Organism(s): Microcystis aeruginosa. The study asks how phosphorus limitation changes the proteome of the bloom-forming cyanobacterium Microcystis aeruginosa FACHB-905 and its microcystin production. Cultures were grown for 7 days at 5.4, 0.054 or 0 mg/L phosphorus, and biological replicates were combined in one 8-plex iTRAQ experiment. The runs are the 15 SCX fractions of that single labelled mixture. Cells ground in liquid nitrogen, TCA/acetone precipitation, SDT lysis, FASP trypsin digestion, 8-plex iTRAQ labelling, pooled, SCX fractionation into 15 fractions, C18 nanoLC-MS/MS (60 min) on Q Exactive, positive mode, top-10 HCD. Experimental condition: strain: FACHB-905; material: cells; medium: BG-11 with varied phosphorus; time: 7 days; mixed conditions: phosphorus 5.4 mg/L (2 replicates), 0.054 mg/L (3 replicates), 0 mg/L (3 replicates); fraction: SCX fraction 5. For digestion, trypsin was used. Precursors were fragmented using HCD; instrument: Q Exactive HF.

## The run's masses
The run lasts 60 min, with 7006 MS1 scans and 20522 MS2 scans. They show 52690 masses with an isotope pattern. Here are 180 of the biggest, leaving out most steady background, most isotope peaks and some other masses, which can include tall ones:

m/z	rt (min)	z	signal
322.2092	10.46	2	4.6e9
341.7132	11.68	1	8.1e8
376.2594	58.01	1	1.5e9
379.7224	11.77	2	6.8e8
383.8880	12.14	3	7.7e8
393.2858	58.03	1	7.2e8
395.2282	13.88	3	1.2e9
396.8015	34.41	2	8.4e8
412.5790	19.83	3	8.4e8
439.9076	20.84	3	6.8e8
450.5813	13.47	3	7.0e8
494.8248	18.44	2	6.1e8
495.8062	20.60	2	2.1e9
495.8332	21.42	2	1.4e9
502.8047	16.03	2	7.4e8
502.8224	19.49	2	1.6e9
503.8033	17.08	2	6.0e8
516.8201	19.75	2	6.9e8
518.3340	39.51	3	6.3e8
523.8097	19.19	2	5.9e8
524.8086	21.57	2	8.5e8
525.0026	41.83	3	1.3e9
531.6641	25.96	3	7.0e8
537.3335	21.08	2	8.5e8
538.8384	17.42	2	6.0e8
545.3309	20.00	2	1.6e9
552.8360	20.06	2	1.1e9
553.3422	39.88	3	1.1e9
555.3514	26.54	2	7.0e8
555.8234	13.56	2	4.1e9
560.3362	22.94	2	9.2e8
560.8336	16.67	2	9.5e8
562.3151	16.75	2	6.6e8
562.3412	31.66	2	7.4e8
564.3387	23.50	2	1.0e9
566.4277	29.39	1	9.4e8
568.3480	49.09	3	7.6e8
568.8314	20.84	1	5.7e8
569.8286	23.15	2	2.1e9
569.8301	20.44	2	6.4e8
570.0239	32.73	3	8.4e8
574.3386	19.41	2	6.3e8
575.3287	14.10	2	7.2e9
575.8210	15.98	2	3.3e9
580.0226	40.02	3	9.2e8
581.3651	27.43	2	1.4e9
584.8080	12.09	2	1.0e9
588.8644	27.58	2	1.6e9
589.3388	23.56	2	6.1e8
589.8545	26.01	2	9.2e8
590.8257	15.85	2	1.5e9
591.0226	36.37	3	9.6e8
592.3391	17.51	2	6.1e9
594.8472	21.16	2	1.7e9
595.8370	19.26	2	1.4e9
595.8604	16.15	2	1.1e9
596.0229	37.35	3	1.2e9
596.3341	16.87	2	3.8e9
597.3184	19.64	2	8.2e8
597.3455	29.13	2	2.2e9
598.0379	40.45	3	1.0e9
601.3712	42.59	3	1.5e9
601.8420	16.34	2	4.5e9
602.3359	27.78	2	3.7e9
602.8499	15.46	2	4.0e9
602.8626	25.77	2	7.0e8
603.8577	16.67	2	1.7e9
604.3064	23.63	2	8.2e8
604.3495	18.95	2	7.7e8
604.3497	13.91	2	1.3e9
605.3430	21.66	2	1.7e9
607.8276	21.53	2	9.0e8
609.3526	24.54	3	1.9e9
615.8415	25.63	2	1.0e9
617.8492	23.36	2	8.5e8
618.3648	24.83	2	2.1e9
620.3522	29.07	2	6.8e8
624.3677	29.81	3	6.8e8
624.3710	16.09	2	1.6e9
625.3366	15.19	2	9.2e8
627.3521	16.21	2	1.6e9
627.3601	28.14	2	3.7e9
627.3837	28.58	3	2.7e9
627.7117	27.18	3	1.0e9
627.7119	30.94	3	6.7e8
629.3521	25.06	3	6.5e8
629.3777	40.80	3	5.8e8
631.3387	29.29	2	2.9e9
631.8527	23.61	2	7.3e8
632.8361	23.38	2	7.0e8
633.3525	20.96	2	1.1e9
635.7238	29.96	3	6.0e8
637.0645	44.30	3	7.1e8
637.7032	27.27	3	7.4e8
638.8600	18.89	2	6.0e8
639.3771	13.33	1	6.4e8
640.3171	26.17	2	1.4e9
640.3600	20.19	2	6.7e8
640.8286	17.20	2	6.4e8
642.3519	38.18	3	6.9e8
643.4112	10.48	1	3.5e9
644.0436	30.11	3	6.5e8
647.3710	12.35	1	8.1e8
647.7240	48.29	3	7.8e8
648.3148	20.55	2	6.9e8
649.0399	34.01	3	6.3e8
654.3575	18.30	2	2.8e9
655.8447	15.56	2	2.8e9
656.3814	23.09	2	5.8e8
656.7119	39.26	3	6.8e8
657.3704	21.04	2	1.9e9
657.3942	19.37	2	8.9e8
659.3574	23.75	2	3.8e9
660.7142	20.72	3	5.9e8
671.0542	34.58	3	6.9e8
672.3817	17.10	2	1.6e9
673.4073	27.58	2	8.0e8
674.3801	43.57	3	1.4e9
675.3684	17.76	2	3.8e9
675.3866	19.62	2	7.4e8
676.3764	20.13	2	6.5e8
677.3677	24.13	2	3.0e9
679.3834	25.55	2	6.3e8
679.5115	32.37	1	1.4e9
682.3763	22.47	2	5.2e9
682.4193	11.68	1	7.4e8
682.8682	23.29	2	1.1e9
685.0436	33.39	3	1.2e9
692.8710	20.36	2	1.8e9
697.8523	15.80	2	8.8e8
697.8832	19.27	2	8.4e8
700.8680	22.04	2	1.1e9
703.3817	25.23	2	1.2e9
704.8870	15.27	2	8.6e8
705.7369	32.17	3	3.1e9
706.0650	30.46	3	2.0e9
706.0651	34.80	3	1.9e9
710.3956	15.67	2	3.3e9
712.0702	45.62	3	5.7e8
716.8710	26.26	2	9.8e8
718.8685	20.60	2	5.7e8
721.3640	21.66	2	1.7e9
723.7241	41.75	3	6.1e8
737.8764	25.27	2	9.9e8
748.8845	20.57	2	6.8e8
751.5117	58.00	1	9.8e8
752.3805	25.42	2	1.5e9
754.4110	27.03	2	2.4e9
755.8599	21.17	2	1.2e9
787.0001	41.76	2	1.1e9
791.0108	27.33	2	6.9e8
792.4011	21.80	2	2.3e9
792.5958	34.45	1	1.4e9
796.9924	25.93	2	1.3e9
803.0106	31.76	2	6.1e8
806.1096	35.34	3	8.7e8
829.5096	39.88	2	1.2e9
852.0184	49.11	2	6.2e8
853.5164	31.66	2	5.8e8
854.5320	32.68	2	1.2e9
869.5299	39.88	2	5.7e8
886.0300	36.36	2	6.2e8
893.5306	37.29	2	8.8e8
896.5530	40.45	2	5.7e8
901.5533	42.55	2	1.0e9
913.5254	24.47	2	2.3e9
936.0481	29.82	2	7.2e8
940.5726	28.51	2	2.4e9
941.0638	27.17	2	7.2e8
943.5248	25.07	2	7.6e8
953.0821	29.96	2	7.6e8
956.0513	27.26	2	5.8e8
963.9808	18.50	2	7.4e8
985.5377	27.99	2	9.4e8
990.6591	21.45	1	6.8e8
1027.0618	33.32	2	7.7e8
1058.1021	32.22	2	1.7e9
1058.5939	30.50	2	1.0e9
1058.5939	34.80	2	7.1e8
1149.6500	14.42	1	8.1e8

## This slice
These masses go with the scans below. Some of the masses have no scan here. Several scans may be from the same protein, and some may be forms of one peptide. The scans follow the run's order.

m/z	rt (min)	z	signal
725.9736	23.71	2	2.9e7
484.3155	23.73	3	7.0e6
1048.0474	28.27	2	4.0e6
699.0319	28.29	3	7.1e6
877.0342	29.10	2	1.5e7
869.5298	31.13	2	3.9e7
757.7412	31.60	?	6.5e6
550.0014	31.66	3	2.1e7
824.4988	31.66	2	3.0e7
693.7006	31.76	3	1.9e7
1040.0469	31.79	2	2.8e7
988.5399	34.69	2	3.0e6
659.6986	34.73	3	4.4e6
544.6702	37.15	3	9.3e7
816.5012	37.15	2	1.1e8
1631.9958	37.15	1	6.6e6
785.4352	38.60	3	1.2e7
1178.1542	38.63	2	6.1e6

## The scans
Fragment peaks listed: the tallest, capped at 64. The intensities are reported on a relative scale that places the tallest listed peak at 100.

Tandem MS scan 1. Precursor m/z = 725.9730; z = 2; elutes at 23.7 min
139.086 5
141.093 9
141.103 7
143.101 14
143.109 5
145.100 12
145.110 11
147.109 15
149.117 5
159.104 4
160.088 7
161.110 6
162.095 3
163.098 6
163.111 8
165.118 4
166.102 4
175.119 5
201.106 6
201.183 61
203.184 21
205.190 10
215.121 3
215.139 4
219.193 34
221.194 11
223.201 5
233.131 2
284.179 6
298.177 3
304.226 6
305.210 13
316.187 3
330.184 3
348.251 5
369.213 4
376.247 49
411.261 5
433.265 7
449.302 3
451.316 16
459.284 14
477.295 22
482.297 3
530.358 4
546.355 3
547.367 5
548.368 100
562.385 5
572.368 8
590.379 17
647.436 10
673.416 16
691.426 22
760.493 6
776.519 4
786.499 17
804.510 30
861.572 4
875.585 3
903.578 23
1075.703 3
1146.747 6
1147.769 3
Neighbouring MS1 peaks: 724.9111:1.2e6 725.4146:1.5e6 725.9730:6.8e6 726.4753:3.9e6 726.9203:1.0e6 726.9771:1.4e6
Peptide matches:
- (itraq8)-ATITLVPK(itraq8), almost certain
From: Trigger factor (tig, B0JL93)
Peak annotations: 548.368 y2 | 376.247 b1 | 804.510 b5 | 903.578 b6 | 477.295 b2 | 691.426 b4 | 590.379 b3 | 786.499 b5-H2O | 673.416 b4-H2O | 451.316 y1 | 459.284 b2-H2O | 305.210 whole tag | 647.436 y3 | 572.368 b3-H2O | 562.385 a3 | 348.251 a1 | 411.261 int(TLVP) | 861.572 y5 | 215.139 int(TI) | 776.519 a5 | 530.358 y2-H2O | 875.585 a6 | 298.177 int(TIT-H2O) | 316.187 int(TIT) | 1075.703 y7 | 449.302 a2

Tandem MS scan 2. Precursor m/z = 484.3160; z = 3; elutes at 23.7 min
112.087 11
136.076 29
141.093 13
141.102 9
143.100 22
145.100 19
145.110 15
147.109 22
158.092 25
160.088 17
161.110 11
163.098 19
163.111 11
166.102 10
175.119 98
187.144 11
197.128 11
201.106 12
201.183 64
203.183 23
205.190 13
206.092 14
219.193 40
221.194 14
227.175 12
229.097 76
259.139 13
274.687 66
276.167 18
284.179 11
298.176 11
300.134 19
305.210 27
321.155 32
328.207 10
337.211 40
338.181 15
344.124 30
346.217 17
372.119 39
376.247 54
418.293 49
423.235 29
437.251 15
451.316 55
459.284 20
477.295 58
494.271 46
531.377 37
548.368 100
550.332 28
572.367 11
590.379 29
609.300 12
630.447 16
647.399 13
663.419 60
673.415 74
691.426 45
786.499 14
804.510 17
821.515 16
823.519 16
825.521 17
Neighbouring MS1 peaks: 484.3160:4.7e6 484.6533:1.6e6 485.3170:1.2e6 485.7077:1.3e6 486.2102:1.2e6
Same neutral mass as scan 1, in a different charge state and at about the same time. Recurring here: scan 1's b1, b2, b3, b4, b5, y1 and y2.
Peptide matches:
- (itraq8)-ATITLVPK(itraq8), highly likely
From: Trigger factor (tig, B0JL93)
Peak annotations: 548.368 y2 | 673.415 b4-H2O | 274.687 y2++ | 477.295 b2 | 451.316 y1 | 376.247 b1 | 691.426 b4 | 590.379 b3 | 305.210 whole tag | 459.284 b2-H2O | 804.510 b5 | 786.499 b5-H2O | 572.367 b3-H2O

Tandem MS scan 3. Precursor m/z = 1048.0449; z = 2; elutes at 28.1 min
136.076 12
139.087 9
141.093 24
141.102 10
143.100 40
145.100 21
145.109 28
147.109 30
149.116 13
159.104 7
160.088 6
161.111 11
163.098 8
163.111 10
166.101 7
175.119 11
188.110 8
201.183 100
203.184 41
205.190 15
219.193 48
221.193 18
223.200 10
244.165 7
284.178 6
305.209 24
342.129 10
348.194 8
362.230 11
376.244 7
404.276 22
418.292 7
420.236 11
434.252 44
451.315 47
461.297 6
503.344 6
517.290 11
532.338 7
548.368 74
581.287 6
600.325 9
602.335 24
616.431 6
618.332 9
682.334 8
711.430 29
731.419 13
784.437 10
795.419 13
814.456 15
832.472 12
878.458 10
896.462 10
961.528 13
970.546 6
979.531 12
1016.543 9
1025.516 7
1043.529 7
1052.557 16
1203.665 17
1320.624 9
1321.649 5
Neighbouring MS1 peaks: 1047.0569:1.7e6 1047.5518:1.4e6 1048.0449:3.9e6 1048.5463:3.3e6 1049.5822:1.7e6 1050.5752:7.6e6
Peptide matches:
- (itraq8)-EM(ox)TLTFPEDYPK(itraq8), almost certain
From: Trigger factor (tig, B0JL93)
Peak annotations: 548.368 y2 | 451.315 y1 | 434.252 b1 | 711.430 y3 | 305.209 whole tag | 1052.557 y6 | 731.419 b4-CH4SO | 795.419 b4 | 136.076 imm Y | 979.531 b6-CH4SO | 832.472 b5-CH4SO | 517.290 b2-CH4SO | 342.129 int(PED) | 896.462 b5 | 878.458 b5-H2O | 618.332 b3-CH4SO | 682.334 b3 | 1025.516 b6-H2O | 1043.529 b6 | 581.287 b2

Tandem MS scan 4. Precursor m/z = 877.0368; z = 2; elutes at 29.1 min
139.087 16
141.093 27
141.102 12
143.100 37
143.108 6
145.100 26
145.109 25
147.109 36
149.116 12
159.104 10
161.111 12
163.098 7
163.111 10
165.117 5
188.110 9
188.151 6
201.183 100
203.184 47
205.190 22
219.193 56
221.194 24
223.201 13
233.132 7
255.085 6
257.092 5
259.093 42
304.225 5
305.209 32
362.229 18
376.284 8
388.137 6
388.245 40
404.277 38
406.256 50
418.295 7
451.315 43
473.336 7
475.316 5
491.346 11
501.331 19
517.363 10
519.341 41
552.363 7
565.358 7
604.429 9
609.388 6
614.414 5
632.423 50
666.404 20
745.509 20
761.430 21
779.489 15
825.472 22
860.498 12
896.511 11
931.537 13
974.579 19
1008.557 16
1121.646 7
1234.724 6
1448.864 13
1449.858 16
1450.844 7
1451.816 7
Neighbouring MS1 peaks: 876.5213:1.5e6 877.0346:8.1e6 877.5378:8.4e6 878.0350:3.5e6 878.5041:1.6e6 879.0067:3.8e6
Peptide matches:
- (itraq8)-TILLGGDIGGTK(itraq8), almost certain
From: Glucokinase (glk, B0JIP0)
Peak annotations: 632.423 b3 | 406.256 b1 | 451.315 y1 | 519.341 b2 | 305.209 whole tag | 745.509 b4 | 666.404 y4 | 974.579 b7 | 501.331 b2-H2O | 1008.557 y8 | 779.489 y5 | 491.346 a2 | 604.429 a3 | 1121.646 y9 | 552.363 y2 | 1234.724 y10 | 609.388 y3 | 614.414 b3-H2O

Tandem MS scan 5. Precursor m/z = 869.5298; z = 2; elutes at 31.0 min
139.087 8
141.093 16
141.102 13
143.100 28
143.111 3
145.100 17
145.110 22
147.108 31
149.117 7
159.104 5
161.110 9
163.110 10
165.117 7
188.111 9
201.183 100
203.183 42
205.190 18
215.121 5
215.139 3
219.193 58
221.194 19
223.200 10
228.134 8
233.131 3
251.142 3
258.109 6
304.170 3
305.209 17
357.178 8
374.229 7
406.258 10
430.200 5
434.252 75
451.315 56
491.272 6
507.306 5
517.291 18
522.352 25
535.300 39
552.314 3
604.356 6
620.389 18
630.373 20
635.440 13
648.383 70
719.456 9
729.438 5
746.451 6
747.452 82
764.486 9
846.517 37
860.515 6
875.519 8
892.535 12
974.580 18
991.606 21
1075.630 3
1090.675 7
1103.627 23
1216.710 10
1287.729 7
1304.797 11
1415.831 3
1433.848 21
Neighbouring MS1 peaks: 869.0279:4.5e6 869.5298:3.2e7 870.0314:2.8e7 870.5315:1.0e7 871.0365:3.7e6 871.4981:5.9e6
Peptide matches:
- (itraq8)-ETLVVQELAK(itraq8), almost certain
From: Trigger factor (tig, B0JL93)
Peak annotations: 747.452 b4 | 434.252 b1 | 648.383 b3 | 451.315 y1 | 535.300 b2 | 846.517 b5 | 522.352 y2 | 1103.627 b7 | 991.606 y6 | 630.373 b3-H2O | 517.291 b2-H2O | 620.389 a3 | 974.580 b6 | 305.209 whole tag | 635.440 y3 | 892.535 y5 | 1304.797 y9 | 1216.710 b8 | 406.258 a1 | 719.456 a4 | 764.486 y4 | 875.519 y5-NH3 | 357.178 int(VQE) | 228.134 int(VQ) | 1287.729 b9 | 1090.675 y7 | 860.515 precursor-H2O++ | 258.109 int(QE) | 729.438 b4-H2O | 507.306 a2 | 1075.630 a7 | 215.139 int(TL)

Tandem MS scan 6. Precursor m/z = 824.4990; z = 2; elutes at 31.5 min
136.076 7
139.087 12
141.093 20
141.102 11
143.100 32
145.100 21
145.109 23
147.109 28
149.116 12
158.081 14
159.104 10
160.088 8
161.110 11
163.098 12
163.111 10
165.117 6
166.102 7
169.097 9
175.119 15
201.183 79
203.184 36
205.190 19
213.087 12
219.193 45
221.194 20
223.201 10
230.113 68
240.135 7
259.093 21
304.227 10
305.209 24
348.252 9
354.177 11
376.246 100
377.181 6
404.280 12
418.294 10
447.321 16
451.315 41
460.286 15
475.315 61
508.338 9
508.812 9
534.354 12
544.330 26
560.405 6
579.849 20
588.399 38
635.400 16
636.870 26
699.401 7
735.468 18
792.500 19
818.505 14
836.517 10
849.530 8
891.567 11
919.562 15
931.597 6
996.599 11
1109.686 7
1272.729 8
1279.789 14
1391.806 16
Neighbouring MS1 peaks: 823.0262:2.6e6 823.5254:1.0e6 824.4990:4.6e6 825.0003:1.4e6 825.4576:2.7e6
Peptide matches:
- (itraq8)-AVIFTITM(ox)K(itraq8), almost certain
From: Trigger factor (tig, B0JL93)
Peak annotations: 376.246 b1 | 475.315 b2 | 451.315 y1 | 588.399 b3 | 636.870 y8++ | 305.209 whole tag | 792.500 precursor-CH4SO++ | 735.468 b4 | 447.321 a2 | 635.400 y3-CH4SO | 818.505 b5-H2O | 534.354 y2-CH4SO | 996.599 y6-CH4SO | 836.517 b5 | 348.252 a1 | 1272.729 y8 | 849.530 y5-CH4SO | 699.401 y3 | 1109.686 y7-CH4SO | 560.405 a3 | 931.597 b6-H2O

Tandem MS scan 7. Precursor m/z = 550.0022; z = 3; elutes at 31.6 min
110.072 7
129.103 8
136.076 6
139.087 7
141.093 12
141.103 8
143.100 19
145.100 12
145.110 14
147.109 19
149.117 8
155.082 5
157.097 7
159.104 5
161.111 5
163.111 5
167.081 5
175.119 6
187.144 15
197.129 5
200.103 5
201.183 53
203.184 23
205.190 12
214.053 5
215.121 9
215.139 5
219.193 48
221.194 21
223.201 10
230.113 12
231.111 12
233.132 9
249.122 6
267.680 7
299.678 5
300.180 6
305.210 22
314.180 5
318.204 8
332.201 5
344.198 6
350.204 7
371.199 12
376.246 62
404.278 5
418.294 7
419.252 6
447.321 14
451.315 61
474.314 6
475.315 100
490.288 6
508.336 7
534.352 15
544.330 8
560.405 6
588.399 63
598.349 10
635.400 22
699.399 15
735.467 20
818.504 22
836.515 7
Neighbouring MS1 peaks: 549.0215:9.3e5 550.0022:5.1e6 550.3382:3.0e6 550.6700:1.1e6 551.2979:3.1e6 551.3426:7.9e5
Same neutral mass as scan 6, in a different charge state and at about the same time. Recurring here: scan 6's b1, b2, b3, b4, b5, y1 and y3.
Peptide matches:
- (itraq8)-AVIFTITM(ox)K(itraq8), almost certain
From: Trigger factor (tig, B0JL93)
Peak annotations: 475.315 b2 | 588.399 b3 | 376.246 b1 | 451.315 y1 | 635.400 y3-CH4SO | 818.504 b5-H2O | 305.210 whole tag | 735.467 b4 | 534.352 y2-CH4SO | 699.399 y3 | 187.144 int(TI-CO) | 447.321 a2 | 231.111 int(FT-H2O) | 598.349 y2 | 544.330 precursor-NH3+++ | 318.204 y3-CH4SO++ | 836.515 b5 | 350.204 y3++ | 267.680 y2-CH4SO++ | 560.405 a3 | 249.122 int(FT) | 299.678 y2++ | 215.139 int(TI) | 197.129 int(TI-H2O)

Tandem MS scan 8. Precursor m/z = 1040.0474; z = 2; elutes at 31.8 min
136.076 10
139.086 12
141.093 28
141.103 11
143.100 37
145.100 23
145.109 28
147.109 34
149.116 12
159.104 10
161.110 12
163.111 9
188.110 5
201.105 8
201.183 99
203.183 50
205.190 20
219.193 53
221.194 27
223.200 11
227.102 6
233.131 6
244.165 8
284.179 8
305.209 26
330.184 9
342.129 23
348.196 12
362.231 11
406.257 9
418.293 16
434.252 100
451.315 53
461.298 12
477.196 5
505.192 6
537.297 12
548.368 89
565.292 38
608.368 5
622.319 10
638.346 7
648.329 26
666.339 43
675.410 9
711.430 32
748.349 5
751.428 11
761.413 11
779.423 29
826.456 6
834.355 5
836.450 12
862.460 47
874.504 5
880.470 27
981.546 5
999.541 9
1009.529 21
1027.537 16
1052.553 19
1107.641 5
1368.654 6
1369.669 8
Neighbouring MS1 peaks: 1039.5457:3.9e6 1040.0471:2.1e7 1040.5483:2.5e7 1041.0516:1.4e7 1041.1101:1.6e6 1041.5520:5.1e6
Compared with scan 3, this peptide measures about 16.00 Da lighter. Shared peaks include scan 3's b1, y1, y2, y3 and y6. Shifted by that mass: scan 3's b2 to 565.292, b3 to 666.339, b4 to 779.423, b5 to 880.470, b6 to 1027.537.
Peptide matches:
- (itraq8)-EMTLTFPEDYPK(itraq8), almost certain
From: Trigger factor (tig, B0JL93)
Peak annotations: 434.252 b1 | 548.368 y2 | 451.315 y1 | 862.460 b5-H2O | 666.339 b3 | 565.292 b2 | 711.430 y3 | 779.423 b4 | 880.470 b5 | 648.329 b3-H2O | 305.209 whole tag | 342.129 int(PED) | 1009.529 b6-H2O | 1052.553 y6 | 1027.537 b6 | 537.297 a2 | 761.413 b4-H2O | 751.428 a4 | 136.076 imm Y | 406.257 a1 | 999.541 a6 | 1369.669 b9 M+1 | 638.346 a3 | 227.102 int(PE) | 1368.654 b9 | 505.192 int(PEDY) | 826.456 y4

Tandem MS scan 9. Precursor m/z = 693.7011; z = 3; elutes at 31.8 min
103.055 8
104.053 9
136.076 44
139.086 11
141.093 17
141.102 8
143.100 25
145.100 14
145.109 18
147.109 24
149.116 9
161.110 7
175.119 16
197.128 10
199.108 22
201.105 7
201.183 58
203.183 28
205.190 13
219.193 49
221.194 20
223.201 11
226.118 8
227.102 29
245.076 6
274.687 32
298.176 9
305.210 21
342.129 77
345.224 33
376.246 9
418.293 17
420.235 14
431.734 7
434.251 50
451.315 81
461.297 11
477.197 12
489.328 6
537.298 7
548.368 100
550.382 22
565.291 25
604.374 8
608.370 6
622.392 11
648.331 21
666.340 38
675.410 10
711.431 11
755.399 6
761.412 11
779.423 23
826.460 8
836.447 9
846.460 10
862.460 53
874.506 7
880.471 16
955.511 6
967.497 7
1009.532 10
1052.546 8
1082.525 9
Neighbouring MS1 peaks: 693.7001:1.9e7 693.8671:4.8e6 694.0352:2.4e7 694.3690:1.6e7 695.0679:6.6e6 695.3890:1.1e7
The same neutral mass as scan 8, in a different charge state and at about the same time. The peaks in common include that scan's b3, b4, b5, y1, y2, y3, y4 and y6.
Peptide matches:
- (itraq8)-EMTLTFPEDYPK(itraq8), almost certain
From: Trigger factor (tig, B0JL93)
Peak annotations: 548.368 y2 | 451.315 y1 | 342.129 int(PED) | 862.460 b5-H2O | 434.251 b1 | 136.076 imm Y | 666.340 b3 | 274.687 y2++ | 227.102 int(PE) | 565.291 b2 | 779.423 b4 | 199.108 int(PE-CO) | 648.331 b3-H2O | 305.210 whole tag | 880.471 b5 | 711.431 y3 | 761.412 b4-H2O | 1009.532 b6-H2O | 104.053 imm M | 826.460 y4 | 1052.546 y6 | 537.298 a2 | 245.076 int(ED)

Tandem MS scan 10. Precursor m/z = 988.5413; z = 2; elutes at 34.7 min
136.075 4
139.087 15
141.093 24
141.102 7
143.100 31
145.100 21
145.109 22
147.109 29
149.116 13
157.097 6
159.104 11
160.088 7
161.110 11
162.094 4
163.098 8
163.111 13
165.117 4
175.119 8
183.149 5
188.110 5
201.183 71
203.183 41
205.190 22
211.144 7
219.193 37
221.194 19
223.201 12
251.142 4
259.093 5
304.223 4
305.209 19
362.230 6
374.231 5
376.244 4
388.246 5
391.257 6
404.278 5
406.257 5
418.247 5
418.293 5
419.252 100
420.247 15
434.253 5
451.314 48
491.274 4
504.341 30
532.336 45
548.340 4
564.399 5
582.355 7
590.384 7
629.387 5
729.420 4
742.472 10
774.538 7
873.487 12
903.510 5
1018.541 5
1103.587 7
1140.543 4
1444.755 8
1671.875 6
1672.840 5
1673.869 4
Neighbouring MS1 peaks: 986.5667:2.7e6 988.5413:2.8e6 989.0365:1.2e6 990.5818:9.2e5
Peptide matches:
- (itraq8)-NLPLMTEGSFMK(itraq8), almost certain
From: Glucokinase (glk, B0JIP0)
Peak annotations: 419.252 b1 | 451.314 y1 | 532.336 b2 | 504.341 a2 | 305.209 whole tag | 742.472 b4 | 582.355 y2 | 1103.587 b7 | 391.257 a1 | 629.387 b3 | 729.420 y3

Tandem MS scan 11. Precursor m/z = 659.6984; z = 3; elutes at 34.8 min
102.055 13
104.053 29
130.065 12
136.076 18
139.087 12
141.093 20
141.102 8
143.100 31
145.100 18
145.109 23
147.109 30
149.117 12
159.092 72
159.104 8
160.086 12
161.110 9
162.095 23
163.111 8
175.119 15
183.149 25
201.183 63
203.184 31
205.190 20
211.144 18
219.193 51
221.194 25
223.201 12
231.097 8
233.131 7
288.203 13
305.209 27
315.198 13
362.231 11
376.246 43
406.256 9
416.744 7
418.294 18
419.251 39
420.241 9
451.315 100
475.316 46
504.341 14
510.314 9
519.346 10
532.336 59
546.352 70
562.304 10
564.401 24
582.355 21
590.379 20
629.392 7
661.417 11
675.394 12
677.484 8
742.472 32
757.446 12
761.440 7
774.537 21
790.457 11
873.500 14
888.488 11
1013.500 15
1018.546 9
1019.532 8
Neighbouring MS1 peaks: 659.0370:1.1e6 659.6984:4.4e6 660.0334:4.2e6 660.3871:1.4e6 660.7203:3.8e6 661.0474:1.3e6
Peptide matches:
- (itraq8)-NLPLMTEGSFMK(itraq8) isolated at M+1, almost certain
From: Glucokinase (glk, B0JIP0)
Peak annotations: 451.315 y1 | 532.336 b2 | 419.251 b1 | 742.472 b4 | 104.053 imm M | 305.209 whole tag | 582.355 y2 | 504.341 a2 | 102.055 imm E | 629.392 b3

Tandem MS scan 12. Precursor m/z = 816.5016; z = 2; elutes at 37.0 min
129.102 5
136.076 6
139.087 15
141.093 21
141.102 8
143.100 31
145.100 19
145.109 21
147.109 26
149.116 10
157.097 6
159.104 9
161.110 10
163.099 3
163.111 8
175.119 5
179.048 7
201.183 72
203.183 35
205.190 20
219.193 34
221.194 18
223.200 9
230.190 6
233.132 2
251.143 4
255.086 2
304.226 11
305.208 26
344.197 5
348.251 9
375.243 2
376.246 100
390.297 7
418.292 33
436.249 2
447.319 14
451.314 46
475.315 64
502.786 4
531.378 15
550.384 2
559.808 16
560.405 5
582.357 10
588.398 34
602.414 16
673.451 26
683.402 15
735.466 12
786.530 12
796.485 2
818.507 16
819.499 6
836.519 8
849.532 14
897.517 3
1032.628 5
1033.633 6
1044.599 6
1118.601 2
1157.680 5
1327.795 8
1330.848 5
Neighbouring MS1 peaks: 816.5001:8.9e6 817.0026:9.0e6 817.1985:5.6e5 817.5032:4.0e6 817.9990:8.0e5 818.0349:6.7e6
Relative to scan 6, this peptide measures about 15.99 Da lighter. The peaks in common include that scan's b1, b2, b3, b4, b5 and y1. Moved by the same mass: that scan's y3 to 683.402.
Peptide matches:
- (itraq8)-AVIFTITMK(itraq8), almost certain
From: Trigger factor (tig, B0JL93)
Peak annotations: 376.246 b1 | 475.315 b2 | 451.314 y1 | 588.398 b3 | 305.208 whole tag | 818.507 b5-H2O | 683.402 y3 | 447.319 a2 | 735.466 b4 | 582.357 y2 | 348.251 a1 | 836.519 b5 | 1044.599 y6 | 1157.680 y7 | 1032.628 b7-H2O | 560.405 a3 | 796.485 y4

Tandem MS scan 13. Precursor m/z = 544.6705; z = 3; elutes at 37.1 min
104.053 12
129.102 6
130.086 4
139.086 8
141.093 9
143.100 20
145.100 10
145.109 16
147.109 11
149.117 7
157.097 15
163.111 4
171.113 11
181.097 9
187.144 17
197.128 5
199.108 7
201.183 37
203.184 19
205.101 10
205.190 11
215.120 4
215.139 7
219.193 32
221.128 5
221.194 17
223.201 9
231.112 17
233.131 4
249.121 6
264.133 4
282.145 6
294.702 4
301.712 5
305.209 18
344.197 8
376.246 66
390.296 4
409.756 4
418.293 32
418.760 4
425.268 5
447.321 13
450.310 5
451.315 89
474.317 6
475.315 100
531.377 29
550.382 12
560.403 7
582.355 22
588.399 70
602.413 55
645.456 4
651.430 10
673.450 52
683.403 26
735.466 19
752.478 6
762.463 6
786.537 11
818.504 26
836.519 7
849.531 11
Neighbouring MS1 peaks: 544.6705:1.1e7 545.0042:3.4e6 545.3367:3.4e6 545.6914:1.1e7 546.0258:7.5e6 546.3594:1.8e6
The same neutral mass as scan 12, in a different charge state and at about the same time. The peaks in common include that scan's b1, b2, b3, b4, b5, y1, y2 and y3.
Peptide matches:
- (itraq8)-AVIFTITMK(itraq8), almost certain
From: Trigger factor (tig, B0JL93)
Peak annotations: 475.315 b2 | 451.315 y1 | 588.399 b3 | 376.246 b1 | 818.504 b5-H2O | 683.403 y3 | 582.355 y2 | 735.466 b4 | 305.209 whole tag | 187.144 int(TI-CO) | 231.112 int(FT-H2O) | 447.321 a2 | 104.053 imm M | 560.403 a3 | 215.139 int(TI) | 836.519 b5 | 249.121 int(FT) | 221.128 int(FT-CO) | 197.128 int(TI-H2O)

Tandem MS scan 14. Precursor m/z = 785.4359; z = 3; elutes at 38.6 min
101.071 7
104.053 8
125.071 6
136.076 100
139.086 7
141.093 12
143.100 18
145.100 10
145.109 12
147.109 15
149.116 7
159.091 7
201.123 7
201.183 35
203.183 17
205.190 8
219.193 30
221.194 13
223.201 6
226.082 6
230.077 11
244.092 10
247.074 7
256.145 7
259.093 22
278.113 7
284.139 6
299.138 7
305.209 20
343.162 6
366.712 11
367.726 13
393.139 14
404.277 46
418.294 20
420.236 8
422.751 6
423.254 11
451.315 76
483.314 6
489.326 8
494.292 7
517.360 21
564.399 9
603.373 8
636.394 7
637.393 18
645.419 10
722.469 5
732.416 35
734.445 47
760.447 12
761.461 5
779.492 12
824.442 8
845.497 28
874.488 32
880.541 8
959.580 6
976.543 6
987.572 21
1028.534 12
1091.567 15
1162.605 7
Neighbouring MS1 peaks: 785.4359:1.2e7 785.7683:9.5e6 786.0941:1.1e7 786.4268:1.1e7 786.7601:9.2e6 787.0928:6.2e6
Peptide matches:
- (itraq8)-VIQDNIYNDLQPWK(itraq8), almost certain
From: Alpha-keto-acid decarboxylase (MAE_36750, B0JNR7)
Peak annotations: 136.076 imm Y | 451.315 y1 | 734.445 y3 | 404.277 b1 | 874.488 b5 | 517.360 b2 | 987.572 b6 | 305.209 whole tag | 637.393 y2 | 393.139 int(YND) | 367.726 y3++ | 760.447 b4 | 230.077 int(DN) | 244.092 int(QD) | 645.419 b3 | 101.071 imm Q | 256.145 int(PW-CO) | 159.091 imm W | 278.113 int(YN) | 284.139 int(PW) | 343.162 int(DNI) | 959.580 a6

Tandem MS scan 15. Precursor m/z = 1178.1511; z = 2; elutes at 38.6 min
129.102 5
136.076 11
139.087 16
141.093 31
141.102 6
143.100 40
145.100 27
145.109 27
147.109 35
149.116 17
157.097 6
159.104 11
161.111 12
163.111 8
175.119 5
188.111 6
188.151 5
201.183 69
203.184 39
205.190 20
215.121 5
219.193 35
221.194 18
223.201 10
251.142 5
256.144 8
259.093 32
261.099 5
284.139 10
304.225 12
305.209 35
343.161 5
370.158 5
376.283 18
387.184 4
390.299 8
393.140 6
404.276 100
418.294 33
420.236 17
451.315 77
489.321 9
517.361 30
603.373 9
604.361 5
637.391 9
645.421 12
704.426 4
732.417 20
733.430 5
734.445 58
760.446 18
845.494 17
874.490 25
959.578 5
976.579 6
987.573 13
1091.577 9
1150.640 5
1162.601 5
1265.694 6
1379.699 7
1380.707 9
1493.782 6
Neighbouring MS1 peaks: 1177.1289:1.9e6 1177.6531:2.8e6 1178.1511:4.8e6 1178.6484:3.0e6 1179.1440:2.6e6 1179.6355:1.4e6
Peptide matches:
- (itraq8)-VIQDNIYNDLQPWK(itraq8) isolated at M+1, highly likely
- (itraq8)-VIQDNIYNDLQ(deam)PWK(itraq8), less likely
The extra dalton could be deamidation or an isotope peak.
From: Alpha-keto-acid decarboxylase (MAE_36750, B0JNR7)
Peak annotations, assuming the first: 404.276 b1 | 451.315 y1 | 734.445 y3 | 305.209 whole tag | 517.361 b2 | 874.490 b5 | 376.283 a1 | 760.446 b4 | 987.573 b6 | 645.421 b3 | 136.076 imm Y | 637.391 y2 | 1380.707 b9 M+1 | 1379.699 b9 | 393.140 int(YND) | 1150.640 b7 | 959.578 a6 | 343.161 int(DNI)

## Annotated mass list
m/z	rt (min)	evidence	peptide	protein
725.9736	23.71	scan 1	(itraq8)-ATITLVPK(itraq8)	tig
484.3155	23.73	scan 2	(itraq8)-ATITLVPK(itraq8)	tig
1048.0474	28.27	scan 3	(itraq8)-EM(ox)TLTFPEDYPK(itraq8)	tig
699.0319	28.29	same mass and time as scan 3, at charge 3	(itraq8)-EM(ox)TLTFPEDYPK(itraq8)	tig
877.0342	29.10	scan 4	(itraq8)-TILLGGDIGGTK(itraq8)	glk
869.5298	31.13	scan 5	(itraq8)-ETLVVQELAK(itraq8)	tig
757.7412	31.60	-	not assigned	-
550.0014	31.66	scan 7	(itraq8)-AVIFTITM(ox)K(itraq8)	tig
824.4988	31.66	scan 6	(itraq8)-AVIFTITM(ox)K(itraq8)	tig
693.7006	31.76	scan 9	(itraq8)-EMTLTFPEDYPK(itraq8)	tig
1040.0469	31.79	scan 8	(itraq8)-EMTLTFPEDYPK(itraq8)	tig
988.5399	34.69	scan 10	(itraq8)-NLPLMTEGSFMK(itraq8)	glk
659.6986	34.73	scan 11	(itraq8)-NLPLMTEGSFMK(itraq8) isolated at M+1	glk
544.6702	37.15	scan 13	(itraq8)-AVIFTITMK(itraq8)	tig
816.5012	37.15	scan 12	(itraq8)-AVIFTITMK(itraq8)	tig
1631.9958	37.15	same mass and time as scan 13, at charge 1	(itraq8)-AVIFTITMK(itraq8)	tig
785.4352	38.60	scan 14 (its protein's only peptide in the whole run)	(itraq8)-VIQDNIYNDLQPWK(itraq8)	Alpha-keto-acid decarboxylase (B0JNR7) (rests on one peptide)
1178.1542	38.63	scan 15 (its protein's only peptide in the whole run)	(itraq8)-VIQDNIYNDLQPWK(itraq8) isolated at M+1	Alpha-keto-acid decarboxylase (B0JNR7) (rests on one peptide)

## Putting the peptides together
- Scans 1, 2, 3, 5, 6, 7, 8, 9, 12 and 13: 4 peptides of Trigger factor (tig, B0JL93). These scans cover residues 222-233, 240-248, 364-373 and 426-433 of its 464 residues.
- Scans 4, 10 and 11: 2 peptides of Glucokinase (glk, B0JIP0). These scans cover residues 2-13 and 300-311 of its 348 residues.